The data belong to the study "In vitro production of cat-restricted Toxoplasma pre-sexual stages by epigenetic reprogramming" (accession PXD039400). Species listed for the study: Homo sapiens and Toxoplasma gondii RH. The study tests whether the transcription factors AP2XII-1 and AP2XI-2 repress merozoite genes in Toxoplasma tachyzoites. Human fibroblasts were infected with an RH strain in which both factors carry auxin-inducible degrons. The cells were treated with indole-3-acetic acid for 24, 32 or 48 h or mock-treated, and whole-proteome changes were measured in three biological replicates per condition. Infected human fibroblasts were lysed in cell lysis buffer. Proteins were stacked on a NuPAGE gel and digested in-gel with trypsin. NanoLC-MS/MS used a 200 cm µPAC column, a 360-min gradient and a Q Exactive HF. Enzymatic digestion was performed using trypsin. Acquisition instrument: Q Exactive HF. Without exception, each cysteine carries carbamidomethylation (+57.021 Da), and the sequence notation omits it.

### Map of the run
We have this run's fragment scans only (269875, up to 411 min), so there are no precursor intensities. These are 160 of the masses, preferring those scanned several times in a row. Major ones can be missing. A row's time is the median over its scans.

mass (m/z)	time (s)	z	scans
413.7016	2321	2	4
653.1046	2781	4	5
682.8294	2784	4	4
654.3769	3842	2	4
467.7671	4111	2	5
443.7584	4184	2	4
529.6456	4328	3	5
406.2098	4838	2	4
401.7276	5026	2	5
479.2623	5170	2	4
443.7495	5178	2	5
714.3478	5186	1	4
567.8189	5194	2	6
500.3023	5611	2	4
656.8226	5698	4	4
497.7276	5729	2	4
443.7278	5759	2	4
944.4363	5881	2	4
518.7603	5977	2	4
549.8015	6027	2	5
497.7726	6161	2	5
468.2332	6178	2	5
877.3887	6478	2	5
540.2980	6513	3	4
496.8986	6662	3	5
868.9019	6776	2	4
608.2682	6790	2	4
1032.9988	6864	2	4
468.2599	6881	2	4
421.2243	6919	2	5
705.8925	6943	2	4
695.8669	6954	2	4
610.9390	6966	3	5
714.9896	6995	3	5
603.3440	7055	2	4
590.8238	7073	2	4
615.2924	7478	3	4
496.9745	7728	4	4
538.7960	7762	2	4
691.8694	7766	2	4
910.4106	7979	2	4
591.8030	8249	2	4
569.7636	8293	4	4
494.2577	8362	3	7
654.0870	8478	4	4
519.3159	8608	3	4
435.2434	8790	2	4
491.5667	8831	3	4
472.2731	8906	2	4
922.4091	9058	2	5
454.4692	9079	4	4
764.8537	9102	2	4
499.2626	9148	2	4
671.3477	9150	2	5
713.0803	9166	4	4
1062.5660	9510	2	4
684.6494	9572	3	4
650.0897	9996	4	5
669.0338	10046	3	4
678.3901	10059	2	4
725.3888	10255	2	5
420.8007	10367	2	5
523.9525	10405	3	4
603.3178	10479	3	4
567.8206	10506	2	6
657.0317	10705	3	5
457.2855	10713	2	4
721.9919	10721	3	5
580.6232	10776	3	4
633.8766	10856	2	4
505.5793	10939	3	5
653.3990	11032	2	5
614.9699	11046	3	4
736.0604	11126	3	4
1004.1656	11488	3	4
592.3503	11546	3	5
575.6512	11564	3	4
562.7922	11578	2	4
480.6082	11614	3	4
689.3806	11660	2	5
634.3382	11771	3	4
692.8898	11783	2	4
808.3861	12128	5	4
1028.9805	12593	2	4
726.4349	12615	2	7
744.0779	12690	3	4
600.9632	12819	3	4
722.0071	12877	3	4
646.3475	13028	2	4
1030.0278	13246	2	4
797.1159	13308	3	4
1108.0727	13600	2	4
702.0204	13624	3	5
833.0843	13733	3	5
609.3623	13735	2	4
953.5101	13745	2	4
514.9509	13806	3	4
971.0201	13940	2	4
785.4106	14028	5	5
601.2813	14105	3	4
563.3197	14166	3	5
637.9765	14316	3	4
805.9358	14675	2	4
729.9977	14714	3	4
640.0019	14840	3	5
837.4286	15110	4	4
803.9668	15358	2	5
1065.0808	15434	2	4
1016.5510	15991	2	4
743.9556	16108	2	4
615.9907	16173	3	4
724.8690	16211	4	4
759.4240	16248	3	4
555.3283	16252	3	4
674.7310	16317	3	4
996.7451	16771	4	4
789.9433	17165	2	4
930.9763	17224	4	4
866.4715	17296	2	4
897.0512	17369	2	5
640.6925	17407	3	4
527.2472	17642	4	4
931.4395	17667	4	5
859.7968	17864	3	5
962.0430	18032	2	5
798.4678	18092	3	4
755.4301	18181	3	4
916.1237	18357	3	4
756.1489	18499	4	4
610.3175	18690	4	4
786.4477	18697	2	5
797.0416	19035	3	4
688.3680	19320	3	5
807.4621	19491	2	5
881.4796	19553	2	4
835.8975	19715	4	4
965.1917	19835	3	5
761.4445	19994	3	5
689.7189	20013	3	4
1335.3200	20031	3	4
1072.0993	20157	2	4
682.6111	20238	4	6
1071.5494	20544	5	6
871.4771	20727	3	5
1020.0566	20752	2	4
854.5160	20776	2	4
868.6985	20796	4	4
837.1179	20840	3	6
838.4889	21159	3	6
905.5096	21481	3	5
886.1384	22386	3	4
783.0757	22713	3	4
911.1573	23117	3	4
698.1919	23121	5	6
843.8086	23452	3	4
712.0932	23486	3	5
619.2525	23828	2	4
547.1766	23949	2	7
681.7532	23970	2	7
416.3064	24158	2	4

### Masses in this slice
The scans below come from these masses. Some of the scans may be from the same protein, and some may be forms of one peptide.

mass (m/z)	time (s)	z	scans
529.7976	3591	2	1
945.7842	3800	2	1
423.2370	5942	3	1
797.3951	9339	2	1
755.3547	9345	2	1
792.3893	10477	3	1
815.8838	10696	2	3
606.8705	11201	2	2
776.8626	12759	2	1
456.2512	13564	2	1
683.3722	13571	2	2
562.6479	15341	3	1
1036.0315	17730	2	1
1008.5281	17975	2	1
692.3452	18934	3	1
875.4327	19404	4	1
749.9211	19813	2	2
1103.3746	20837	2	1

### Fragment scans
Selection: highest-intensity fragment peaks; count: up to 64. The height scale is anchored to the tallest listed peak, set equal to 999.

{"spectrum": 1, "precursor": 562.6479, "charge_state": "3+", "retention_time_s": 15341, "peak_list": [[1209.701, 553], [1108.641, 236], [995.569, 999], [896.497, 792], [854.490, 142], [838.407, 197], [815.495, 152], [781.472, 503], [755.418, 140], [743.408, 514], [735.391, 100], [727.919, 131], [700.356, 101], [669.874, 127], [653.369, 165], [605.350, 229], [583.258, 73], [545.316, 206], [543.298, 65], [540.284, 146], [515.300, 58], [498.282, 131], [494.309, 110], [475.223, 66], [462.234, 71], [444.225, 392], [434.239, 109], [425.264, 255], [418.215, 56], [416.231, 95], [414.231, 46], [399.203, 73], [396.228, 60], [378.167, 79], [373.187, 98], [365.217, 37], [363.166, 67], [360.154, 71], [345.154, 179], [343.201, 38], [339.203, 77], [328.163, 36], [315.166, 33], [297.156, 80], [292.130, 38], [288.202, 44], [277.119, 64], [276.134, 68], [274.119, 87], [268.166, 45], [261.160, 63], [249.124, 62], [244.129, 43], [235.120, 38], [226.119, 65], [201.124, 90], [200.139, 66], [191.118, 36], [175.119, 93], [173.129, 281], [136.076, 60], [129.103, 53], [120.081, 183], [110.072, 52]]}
Assigned peaks: 110.072 = Imm-H, 120.081 = Imm-F, 173.129 = a2, 175.119 = y1, 201.124 = b2, 244.129 = DK internal, 249.124 = FE-CO internal, 277.119 = FE internal, 288.202 = y2, 343.201 = VDK internal, 360.154 = FET-H2O internal, 378.167 = FET internal, 425.264 = y3, 498.282 = y8 2+, 540.284 = y4, 605.350 = y10 2+, 653.369 = y5, 669.874 = y11 2+, 743.408 = y12 2+, 781.472 = y6, 896.497 = y7, 995.569 = y8, 1108.641 = y9, 1209.701 = y10
Possible peptides:
1. TVFETLVDKLDHIR, very high, 99%

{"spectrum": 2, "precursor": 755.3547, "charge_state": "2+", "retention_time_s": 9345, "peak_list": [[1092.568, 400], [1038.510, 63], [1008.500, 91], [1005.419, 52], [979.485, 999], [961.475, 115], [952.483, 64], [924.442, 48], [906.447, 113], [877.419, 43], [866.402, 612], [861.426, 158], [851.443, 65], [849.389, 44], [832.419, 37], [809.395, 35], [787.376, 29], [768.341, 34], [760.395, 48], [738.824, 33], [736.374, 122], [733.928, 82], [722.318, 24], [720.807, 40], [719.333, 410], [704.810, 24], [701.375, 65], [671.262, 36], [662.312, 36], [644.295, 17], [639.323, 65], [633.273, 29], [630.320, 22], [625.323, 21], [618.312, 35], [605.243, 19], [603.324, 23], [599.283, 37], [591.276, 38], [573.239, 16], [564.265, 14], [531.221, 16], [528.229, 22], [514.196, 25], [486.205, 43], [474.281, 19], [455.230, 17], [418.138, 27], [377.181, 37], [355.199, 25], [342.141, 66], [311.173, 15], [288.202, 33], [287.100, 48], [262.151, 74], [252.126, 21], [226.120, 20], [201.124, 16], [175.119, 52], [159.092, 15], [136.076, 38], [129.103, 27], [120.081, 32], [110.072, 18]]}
Assigned peaks: 120.081 = Imm-F, 175.119 = y1, 262.151 = y2, 287.100 = b3, 377.181 = y3, 418.138 = b4, 514.196 = b5-NH3, 531.221 = b5, 591.276 = y5, 662.312 = y6, 719.333 = y7, 866.402 = y8, 961.475 = y9-H2O, 979.485 = y9, 1092.568 = y10
Possible peptides:
1. GDNMILFGAVDDSR, very high, 99%

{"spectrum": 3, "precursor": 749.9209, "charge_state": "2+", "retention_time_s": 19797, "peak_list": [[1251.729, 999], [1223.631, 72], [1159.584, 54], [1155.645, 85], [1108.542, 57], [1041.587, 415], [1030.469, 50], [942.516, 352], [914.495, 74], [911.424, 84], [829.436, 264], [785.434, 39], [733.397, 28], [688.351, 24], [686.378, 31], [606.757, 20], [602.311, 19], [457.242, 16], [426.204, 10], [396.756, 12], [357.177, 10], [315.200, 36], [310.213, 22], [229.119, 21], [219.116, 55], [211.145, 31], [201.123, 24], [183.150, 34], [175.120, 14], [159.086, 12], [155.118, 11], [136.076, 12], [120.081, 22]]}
Assigned peaks: 120.081 = Imm-F, 175.120 = y1, 183.150 = PI-CO internal, 211.145 = PI internal, 219.116 = a2, 310.213 = VPI internal, 457.242 = b4, 829.436 = y7, 942.516 = y8, 1041.587 = y9, 1251.729 = y11
Possible peptides:
1. M(+15.99)VPIVLGGFFVFR picked at isotope +1, high, 85%

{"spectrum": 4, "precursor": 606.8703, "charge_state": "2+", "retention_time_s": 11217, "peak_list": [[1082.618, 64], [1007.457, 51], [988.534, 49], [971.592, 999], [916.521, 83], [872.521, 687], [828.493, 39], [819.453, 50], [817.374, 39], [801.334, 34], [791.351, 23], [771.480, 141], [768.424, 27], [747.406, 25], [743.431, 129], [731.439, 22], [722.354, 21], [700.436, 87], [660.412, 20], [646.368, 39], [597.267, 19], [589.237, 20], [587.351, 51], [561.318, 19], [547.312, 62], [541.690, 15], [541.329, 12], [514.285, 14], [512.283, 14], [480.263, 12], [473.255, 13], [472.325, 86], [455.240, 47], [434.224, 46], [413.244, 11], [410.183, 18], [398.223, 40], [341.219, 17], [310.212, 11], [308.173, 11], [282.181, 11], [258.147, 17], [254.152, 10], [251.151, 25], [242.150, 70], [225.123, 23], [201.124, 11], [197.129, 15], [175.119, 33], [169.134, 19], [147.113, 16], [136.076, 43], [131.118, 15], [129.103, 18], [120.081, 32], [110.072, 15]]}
Assigned peaks: 175.119 = y1, 201.124 = VT internal, 225.123 = b2-NH3, 242.150 = b2, 341.219 = b3, 472.325 = y4, 587.351 = y5, 700.436 = y6, 771.480 = y7, 872.521 = y8, 971.592 = y9, 1082.618 = y10-NH3
Possible peptides:
1. LQVTALDLIAR, very high, 99%

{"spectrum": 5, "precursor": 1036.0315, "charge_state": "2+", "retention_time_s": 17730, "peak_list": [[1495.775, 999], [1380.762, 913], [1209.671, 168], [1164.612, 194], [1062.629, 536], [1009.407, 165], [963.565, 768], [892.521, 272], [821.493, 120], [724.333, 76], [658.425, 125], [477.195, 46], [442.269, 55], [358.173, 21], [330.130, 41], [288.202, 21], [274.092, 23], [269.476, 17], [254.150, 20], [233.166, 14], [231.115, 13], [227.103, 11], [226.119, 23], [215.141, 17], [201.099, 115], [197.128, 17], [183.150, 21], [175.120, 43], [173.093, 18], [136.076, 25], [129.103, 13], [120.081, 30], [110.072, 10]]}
Assigned peaks: 120.081 = Imm-F, 136.076 = Imm-Y, 173.093 = a2, 175.120 = y1, 288.202 = y2, 330.130 = b3, 477.195 = b4, 658.425 = y6, 821.493 = y7, 892.521 = y8, 963.565 = y9, 1009.407 = b9, 1062.629 = y10, 1380.762 = y13, 1495.775 = y14
Possible peptides:
1. AEEFVDGNFVAAYGLSLIR, very high, 99%

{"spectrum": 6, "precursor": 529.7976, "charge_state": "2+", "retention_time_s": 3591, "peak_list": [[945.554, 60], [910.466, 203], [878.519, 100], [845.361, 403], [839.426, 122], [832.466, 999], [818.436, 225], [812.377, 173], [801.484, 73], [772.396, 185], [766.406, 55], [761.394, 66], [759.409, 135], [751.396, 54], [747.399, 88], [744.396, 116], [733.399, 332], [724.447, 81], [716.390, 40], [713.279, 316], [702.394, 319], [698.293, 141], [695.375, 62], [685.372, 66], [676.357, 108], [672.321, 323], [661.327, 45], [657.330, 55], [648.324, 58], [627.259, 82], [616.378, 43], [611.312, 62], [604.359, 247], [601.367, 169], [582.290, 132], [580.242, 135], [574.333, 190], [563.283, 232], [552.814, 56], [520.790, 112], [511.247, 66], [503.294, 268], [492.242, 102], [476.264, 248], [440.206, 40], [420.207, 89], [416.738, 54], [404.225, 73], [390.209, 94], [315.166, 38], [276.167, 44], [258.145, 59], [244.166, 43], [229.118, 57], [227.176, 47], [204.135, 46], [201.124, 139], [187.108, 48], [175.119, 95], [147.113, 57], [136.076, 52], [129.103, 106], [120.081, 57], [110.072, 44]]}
Assigned peaks: no ion series assigned
Possible peptides: unknown
Seems to contain ions of: KPGQAEVEALASETR/3 at m/z 529.28, with 175.119 = y1, 276.167 = y2, 492.242 = y4, 611.312 = b6, 747.399 = y7, 839.426 = b8, 910.466 = b9

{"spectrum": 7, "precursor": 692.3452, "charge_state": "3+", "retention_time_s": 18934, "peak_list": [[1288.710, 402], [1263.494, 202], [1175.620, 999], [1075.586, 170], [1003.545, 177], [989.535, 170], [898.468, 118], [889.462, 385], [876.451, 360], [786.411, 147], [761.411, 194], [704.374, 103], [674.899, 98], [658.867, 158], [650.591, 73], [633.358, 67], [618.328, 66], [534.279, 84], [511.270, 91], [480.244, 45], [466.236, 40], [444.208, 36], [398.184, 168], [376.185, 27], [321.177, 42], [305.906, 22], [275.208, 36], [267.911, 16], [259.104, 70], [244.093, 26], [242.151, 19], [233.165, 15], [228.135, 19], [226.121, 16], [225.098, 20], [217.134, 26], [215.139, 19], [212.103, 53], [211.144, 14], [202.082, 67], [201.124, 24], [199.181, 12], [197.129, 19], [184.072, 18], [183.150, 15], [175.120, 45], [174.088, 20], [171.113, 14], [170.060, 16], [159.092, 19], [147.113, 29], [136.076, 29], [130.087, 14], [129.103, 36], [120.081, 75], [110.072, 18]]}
Assigned peaks: 129.103 = y1-H2O, 130.087 = y1-NH3, 147.113 = y1, 159.092 = Imm-W, 174.088 = a2, 184.072 = b2-H2O, 197.129 = IT-H2O internal, 202.082 = b2, 212.103 = PN internal, 215.139 = IT internal, 259.104 = b3, 275.208 = y2, 398.184 = PNW internal, 511.270 = PNWI internal, 761.411 = y6, 786.411 = y13-NH3 2+, 1003.545 = y8, 1175.620 = y10, 1288.710 = y11
Possible peptides:
1. NSGMPNWITALEEELDKK, high, 90%

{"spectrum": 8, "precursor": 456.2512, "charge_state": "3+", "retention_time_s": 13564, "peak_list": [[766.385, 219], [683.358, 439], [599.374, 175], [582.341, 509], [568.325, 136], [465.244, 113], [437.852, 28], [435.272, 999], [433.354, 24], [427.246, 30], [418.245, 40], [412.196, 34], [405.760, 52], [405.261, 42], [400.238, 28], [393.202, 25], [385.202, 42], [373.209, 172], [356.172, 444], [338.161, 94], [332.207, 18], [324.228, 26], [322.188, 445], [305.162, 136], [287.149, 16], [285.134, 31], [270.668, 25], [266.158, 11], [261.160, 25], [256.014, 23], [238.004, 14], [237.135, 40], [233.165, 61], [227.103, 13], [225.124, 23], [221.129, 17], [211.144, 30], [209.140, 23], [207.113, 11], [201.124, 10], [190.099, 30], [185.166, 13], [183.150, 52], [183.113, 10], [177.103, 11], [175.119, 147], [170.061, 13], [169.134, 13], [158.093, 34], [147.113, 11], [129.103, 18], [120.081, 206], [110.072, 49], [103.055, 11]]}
Assigned peaks: 110.072 = Imm-H, 120.081 = Imm-F, 158.093 = y1-NH3, 175.119 = y1, 209.140 = HV-CO internal, 233.165 = FI-CO internal, 237.135 = HV internal, 261.160 = FI internal, 285.134 = FH internal, 305.162 = y2-NH3, 322.188 = y2, 338.161 = b3-H2O, 356.172 = b3, 418.245 = y3-NH3, 435.272 = y3, 465.244 = HVLD internal, 568.325 = b5, 582.341 = y4, 683.358 = b6, 766.385 = b7-H2O
Possible peptides:
1. AFHVLDTFIFR picked at isotope +1, very high, 99%

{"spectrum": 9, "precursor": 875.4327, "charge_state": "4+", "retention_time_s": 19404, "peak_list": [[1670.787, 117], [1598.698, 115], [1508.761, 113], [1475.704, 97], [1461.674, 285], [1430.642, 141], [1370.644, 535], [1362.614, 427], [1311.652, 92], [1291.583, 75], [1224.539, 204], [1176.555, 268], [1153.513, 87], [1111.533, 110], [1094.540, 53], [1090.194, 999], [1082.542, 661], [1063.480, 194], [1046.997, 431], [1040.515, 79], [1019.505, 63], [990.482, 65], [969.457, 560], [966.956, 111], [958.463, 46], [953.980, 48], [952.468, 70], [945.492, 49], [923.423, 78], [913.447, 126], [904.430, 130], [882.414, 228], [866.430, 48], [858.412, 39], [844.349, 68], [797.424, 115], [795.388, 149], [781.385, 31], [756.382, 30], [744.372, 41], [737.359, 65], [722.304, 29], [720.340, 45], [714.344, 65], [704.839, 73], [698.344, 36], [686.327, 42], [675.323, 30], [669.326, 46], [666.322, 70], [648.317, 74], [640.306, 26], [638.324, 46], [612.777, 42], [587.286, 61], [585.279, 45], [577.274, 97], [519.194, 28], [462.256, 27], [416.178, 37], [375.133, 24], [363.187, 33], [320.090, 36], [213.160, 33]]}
Assigned peaks: 213.160 = y2-H2O, 416.178 = b4, 612.777 = b12 2+, 638.324 = y11-H2O 2+, 648.317 = b6-H2O, 666.322 = b6, 669.326 = b13 2+, 675.323 = y6, 698.344 = b20 3+, 704.839 = b14 2+, 720.340 = b7-NH3, 737.359 = b7, 904.430 = b17 2+, 923.423 = b9, 953.980 = b18 2+, 1046.997 = b20 2+, 1090.194 = b30 3+, 1094.540 = b21-H2O 2+, 1153.513 = b11, 1224.539 = b12, 1670.787 = b16
Possible peptides:
1. ATQDIHAADTEAIAVYHVADIGEYLREEADLV, high, 90%

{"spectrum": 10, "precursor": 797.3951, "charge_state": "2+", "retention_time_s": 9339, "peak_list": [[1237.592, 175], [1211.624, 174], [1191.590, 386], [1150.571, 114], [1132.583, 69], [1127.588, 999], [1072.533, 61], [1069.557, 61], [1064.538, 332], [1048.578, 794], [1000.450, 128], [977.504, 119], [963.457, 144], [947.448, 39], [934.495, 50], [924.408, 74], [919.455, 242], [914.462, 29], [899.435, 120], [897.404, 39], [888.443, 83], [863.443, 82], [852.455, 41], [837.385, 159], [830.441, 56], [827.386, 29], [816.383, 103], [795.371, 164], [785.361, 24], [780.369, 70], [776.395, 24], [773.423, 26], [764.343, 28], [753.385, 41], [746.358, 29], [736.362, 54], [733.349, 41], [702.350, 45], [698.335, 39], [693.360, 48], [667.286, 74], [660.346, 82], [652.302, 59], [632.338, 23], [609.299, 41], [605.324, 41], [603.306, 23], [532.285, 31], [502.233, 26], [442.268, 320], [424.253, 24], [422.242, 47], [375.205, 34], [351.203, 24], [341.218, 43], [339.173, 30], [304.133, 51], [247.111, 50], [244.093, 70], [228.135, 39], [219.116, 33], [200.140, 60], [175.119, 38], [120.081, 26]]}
Assigned peaks: 120.081 = Imm-F, 244.093 = b2, 339.173 = b3-H2O, 351.203 = y3, 422.242 = y4, 934.495 = y10, 1132.583 = y12-H2O, 1150.571 = y12, 1237.592 = y13
Possible peptides:
1. DQLSSEAEAAAVAFGK, high, 90%

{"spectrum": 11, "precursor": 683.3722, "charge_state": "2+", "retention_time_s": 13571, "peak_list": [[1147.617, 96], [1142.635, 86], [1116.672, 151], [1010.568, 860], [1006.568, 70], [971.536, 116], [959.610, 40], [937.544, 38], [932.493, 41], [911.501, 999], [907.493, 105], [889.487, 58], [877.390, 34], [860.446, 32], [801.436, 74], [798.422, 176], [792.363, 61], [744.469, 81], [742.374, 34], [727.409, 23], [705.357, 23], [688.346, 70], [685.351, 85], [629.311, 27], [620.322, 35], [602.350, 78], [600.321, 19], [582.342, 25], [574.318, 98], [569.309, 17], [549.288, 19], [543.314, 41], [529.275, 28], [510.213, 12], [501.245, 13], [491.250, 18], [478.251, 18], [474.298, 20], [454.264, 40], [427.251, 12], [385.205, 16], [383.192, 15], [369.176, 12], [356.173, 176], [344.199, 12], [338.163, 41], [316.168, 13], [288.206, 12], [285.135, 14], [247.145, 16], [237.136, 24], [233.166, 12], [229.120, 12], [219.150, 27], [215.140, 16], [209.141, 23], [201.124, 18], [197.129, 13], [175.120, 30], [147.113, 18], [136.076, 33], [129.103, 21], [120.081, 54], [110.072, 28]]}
Assigned peaks: 110.072 = Imm-H, 120.081 = Imm-F, 175.120 = y1, 201.124 = LD-CO internal, 209.141 = HV-CO internal, 229.120 = LD internal, 237.136 = HV internal, 285.135 = FH internal, 338.163 = b3-H2O, 356.173 = b3, 574.318 = y9 2+, 582.342 = y4, 798.422 = y6, 911.501 = y7, 1010.568 = y8
Possible peptides:
1. AFHVLDTFIFR, very high, 99%

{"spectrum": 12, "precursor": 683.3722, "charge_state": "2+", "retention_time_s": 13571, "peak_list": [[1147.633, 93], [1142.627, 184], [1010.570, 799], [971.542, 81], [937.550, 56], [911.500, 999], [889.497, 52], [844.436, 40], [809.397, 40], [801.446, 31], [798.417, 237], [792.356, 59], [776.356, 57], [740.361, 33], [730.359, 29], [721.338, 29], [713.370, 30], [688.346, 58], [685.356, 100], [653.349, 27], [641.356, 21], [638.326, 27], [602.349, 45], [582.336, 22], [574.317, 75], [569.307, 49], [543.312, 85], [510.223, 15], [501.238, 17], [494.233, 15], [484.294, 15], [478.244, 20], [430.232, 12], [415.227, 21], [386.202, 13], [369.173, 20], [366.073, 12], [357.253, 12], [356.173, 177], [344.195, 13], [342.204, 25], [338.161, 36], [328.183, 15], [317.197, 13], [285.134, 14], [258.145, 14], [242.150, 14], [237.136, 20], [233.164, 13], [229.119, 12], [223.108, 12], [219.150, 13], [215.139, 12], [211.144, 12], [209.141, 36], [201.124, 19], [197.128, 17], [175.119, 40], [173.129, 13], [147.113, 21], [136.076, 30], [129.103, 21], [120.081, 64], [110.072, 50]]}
Same precursor as scan 11 and at about the same time. The peaks in common include scan 11's b3, y1, y4, y6, y7, y8 and y9 2+.
Assigned peaks: 110.072 = Imm-H, 120.081 = Imm-F, 175.119 = y1, 201.124 = LD-CO internal, 209.141 = HV-CO internal, 229.119 = LD internal, 237.136 = HV internal, 285.134 = FH internal, 338.161 = b3-H2O, 356.173 = b3, 574.317 = y9 2+, 582.336 = y4, 798.417 = y6, 911.500 = y7, 1010.570 = y8, 1147.633 = y9
Possible peptides:
1. AFHVLDTFIFR, very high, 99%

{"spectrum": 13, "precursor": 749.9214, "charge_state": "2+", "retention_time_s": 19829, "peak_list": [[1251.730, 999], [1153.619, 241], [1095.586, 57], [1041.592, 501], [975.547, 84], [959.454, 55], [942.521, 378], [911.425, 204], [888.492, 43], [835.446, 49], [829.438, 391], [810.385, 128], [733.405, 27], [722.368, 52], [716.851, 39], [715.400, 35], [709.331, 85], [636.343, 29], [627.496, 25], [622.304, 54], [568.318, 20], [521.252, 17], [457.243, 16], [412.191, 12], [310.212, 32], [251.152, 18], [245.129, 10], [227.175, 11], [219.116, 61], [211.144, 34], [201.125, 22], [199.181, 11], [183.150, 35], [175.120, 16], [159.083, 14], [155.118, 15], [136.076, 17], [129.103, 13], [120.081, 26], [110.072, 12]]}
Assigned peaks: 120.081 = Imm-F, 175.120 = y1, 183.150 = PI-CO internal, 211.144 = PI internal, 219.116 = a2, 310.212 = VPI internal, 457.243 = b4, 568.318 = y4, 715.400 = y5, 829.438 = y7, 942.521 = y8, 1041.592 = y9, 1251.730 = y11
Possible peptides:
1. M(+15.99)VPIVLGGFFVFR picked at isotope +1, very high, 99%

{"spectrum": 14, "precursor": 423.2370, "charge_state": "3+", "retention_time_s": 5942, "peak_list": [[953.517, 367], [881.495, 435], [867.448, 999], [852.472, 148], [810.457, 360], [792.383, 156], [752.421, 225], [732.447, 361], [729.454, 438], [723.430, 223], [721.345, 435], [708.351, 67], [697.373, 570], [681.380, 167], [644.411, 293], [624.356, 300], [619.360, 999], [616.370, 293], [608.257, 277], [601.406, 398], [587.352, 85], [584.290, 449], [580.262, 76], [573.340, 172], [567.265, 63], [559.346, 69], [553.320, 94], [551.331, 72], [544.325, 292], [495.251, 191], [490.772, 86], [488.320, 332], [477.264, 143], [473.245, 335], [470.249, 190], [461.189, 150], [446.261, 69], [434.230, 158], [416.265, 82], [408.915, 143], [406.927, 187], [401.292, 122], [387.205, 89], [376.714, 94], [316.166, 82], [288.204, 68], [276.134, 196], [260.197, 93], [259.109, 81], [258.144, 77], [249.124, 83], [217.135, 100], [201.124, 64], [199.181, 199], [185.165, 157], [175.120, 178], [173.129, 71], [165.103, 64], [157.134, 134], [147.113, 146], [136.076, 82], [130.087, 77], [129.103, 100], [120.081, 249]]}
Assigned peaks: 120.081 = Imm-F, 175.120 = y1, 387.205 = b4, 470.249 = y4, 567.265 = y5-NH3, 584.290 = y5, 697.373 = y6, 810.457 = y7, 881.495 = y8
Possible peptides:
1. AAPFALLNTHGR, very high, 99%

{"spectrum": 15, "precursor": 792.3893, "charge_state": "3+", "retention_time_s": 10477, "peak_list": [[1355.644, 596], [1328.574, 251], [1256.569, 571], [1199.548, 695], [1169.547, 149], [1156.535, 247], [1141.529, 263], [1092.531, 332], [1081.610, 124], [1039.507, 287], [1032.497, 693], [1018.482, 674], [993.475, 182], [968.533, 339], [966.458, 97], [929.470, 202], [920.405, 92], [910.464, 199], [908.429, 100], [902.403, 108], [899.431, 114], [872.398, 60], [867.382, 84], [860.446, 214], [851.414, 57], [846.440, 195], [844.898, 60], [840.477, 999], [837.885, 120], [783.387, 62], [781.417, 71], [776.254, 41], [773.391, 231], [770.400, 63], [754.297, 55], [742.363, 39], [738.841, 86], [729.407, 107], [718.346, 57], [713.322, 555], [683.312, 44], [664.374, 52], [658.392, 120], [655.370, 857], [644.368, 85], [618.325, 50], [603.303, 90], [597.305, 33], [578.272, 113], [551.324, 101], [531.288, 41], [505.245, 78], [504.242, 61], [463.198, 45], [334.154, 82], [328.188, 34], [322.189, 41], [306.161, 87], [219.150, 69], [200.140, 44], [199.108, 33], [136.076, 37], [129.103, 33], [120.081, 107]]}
Assigned peaks: 120.081 = Imm-F, 219.150 = a2, 322.189 = y2, 328.188 = y5 2+, 505.245 = y8-H2O 2+, 655.370 = y5, 770.400 = y6, 872.398 = y14 2+, 899.431 = y7, 1018.482 = b18-H2O 2+, 1141.529 = y9, 1256.569 = y10, 1355.644 = y11
Possible peptides:
1. FVGTNLM(+15.99)QIVDNQEDPHVFR, high, 90%

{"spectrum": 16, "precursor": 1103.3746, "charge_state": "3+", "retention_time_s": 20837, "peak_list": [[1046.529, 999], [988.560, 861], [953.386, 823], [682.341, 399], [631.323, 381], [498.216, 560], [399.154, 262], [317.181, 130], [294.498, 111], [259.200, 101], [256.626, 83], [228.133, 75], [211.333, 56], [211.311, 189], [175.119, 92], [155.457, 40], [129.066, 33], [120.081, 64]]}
Assigned peaks: no ion series assigned
Possible peptides: no reliable match

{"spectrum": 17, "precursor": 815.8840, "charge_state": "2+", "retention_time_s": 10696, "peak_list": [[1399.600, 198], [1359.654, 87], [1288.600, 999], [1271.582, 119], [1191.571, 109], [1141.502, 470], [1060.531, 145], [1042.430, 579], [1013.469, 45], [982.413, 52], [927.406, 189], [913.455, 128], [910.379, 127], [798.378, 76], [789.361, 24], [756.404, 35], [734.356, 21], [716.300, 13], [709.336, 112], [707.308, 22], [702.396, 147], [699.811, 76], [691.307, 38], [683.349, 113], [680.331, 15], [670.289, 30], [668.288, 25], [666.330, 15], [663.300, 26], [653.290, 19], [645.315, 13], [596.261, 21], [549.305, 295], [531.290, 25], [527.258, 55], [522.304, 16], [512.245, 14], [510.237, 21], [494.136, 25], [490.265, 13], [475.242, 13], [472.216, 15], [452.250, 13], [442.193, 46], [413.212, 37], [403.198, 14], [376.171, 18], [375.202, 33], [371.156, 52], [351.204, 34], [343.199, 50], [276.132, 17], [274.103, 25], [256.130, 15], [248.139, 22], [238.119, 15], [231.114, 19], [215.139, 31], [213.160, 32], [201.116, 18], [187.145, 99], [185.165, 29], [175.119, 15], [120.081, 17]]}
Assigned peaks: no ion series assigned
Possible peptides: unassigned

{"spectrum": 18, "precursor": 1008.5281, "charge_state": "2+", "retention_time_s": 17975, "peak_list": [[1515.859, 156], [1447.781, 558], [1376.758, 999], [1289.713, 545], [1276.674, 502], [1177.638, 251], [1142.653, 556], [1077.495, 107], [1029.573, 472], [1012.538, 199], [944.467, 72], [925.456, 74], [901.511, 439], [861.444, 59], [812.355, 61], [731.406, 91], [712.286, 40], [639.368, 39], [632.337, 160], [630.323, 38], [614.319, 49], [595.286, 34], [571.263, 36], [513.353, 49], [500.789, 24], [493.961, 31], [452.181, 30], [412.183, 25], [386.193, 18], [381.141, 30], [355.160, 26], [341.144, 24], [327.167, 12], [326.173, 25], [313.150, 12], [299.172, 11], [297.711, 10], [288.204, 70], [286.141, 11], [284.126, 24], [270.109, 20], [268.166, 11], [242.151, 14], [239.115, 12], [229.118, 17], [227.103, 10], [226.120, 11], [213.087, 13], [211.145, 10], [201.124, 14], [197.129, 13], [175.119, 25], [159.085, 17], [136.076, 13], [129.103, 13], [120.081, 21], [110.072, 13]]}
Assigned peaks: 120.081 = Imm-F, 175.119 = y1, 201.124 = a2, 213.087 = PD internal, 229.118 = b2, 242.151 = LQ internal, 270.109 = GPD internal, 284.126 = EGP internal, 286.141 = b3, 288.204 = y2, 299.172 = LQG internal, 341.144 = GPDA internal, 355.160 = PDAA internal, 632.337 = y5, 731.406 = y6, 901.511 = y8, 1012.538 = y9-NH3, 1029.573 = y9, 1142.653 = y10, 1289.713 = y11, 1376.758 = y12, 1447.781 = y13
Possible peptides:
1. VEGPDAASFLQGLVTQDLR, very high, 99%

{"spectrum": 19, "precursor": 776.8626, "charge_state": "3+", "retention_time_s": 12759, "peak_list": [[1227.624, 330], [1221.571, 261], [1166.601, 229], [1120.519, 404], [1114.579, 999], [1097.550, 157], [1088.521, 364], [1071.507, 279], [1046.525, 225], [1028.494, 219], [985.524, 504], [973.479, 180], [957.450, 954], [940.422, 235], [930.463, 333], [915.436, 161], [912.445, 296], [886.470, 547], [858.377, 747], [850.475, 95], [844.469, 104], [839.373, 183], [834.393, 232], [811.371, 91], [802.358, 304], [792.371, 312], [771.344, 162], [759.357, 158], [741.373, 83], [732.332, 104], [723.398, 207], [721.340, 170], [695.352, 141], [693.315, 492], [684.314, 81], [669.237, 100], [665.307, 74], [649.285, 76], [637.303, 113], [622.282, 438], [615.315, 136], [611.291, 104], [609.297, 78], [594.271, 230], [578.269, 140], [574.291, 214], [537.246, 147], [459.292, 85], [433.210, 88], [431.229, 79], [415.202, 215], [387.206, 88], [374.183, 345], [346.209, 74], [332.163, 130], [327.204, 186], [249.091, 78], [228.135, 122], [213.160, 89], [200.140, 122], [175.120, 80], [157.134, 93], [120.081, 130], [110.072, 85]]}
Assigned peaks: no ion series assigned
Possible peptides: no peptide assigned

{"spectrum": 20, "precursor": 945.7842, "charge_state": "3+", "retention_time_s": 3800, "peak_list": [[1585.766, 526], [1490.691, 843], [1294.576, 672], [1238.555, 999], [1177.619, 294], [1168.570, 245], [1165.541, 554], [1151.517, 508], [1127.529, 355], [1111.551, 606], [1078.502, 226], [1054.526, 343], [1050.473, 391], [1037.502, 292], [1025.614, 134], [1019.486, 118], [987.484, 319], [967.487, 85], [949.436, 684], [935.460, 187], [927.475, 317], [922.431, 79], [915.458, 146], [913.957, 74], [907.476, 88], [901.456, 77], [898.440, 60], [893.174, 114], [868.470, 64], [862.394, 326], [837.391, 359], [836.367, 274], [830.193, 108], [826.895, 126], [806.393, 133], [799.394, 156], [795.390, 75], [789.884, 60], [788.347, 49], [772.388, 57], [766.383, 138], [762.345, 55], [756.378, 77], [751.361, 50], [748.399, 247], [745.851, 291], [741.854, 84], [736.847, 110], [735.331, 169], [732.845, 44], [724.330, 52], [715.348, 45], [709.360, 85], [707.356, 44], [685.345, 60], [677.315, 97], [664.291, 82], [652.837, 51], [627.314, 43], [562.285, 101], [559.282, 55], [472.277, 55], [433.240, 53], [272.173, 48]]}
Assigned peaks: 433.240 = y4, 562.285 = y5, 677.315 = y6, 709.360 = b7, 724.330 = y14-H2O 2+, 732.845 = b15-H2O 2+, 741.854 = b15 2+, 766.383 = b8, 788.347 = y7-NH3, 789.884 = b16-NH3 2+, 862.394 = y8, 949.436 = y9, 1019.486 = b11-H2O, 1037.502 = b11, 1050.473 = y10, 1127.529 = b23-H2O 2+, 1151.517 = y11, 1238.555 = y12
Possible peptides:
1. DKHVTGAGPSSPFSNLSTTSGQDEAQSK picked at isotope +2, high, 90%

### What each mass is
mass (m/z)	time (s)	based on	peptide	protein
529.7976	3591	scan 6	unlabelled	-
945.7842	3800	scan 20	DKHVTGAGPSSPFSNLSTTSGQDEAQSK picked at isotope +2	UDP-galactose transporter family protein (B9QJ78)
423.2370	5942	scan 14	AAPFALLNTHGR	Folate-binding protein YgfZ protein (V4YZB2)
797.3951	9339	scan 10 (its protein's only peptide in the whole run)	DQLSSEAEAAAVAFGK	Uncharacterized protein (A0A0F7VBN9) (rests on one peptide)
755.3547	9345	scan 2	GDNMILFGAVDDSR	LSM1
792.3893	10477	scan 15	FVGTNLM(+15.99)QIVDNQEDPHVFR	60S ribosome subunit biogenesis protein NIP7 homolog (B9PI53)
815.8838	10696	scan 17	unlabelled	-
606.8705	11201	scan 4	LQVTALDLIAR	60S ribosome subunit biogenesis protein NIP7 homolog (B9PI53)
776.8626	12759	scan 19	unlabelled	-
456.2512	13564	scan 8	AFHVLDTFIFR picked at isotope +1	UDP-galactose transporter family protein (B9QJ78)
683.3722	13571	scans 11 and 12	AFHVLDTFIFR	UDP-galactose transporter family protein (B9QJ78)
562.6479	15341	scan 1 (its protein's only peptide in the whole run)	TVFETLVDKLDHIR	1,4-alpha-glucan branching enzyme (A0A125YG20) (rests on one peptide)
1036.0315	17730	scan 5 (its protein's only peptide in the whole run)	AEEFVDGNFVAAYGLSLIR	Putative U6 snRNA-associated Sm family protein LSm6 (A0A125YG33) (rests on one peptide)
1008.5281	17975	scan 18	VEGPDAASFLQGLVTQDLR	Folate-binding protein YgfZ protein (V4YZB2)
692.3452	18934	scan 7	NSGMPNWITALEEELDKK	LSM1
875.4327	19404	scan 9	ATQDIHAADTEAIAVYHVADIGEYLREEADLV	60S ribosome subunit biogenesis protein NIP7 homolog (B9PI53)
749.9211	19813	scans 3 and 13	M(+15.99)VPIVLGGFFVFR picked at isotope +1	UDP-galactose transporter family protein (B9QJ78)
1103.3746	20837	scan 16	unlabelled	-

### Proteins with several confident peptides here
- Scans 2 and 7: 2 peptides of U6 snRNA-associated Sm-like protein LSm1 (LSM1, A0A125YPL4, Toxoplasma gondii). These scans cover residues 48-65 and 116-129 of its 171 residues.
- Scans 3, 8, 11, 12, 13 and 20: 3 peptides of UDP-galactose transporter family protein (BN1205_057930, B9QJ78, Toxoplasma gondii). These scans cover residues 20-47, 137-147 and 183-195 of its 413 residues.
- Scans 4, 9 and 15: 3 peptides of 60S ribosome subunit biogenesis protein NIP7 homolog (BN1205_018550, B9PI53, Toxoplasma gondii). These scans cover residues 19-38, 81-91 and 150-181 of its 181 residues.
- Scans 14 and 18: 2 peptides of Folate-binding protein YgfZ protein (TGVEG_267560, V4YZB2, Toxoplasma gondii). These scans cover residues 371-389 and 478-489 of its 1407 residues.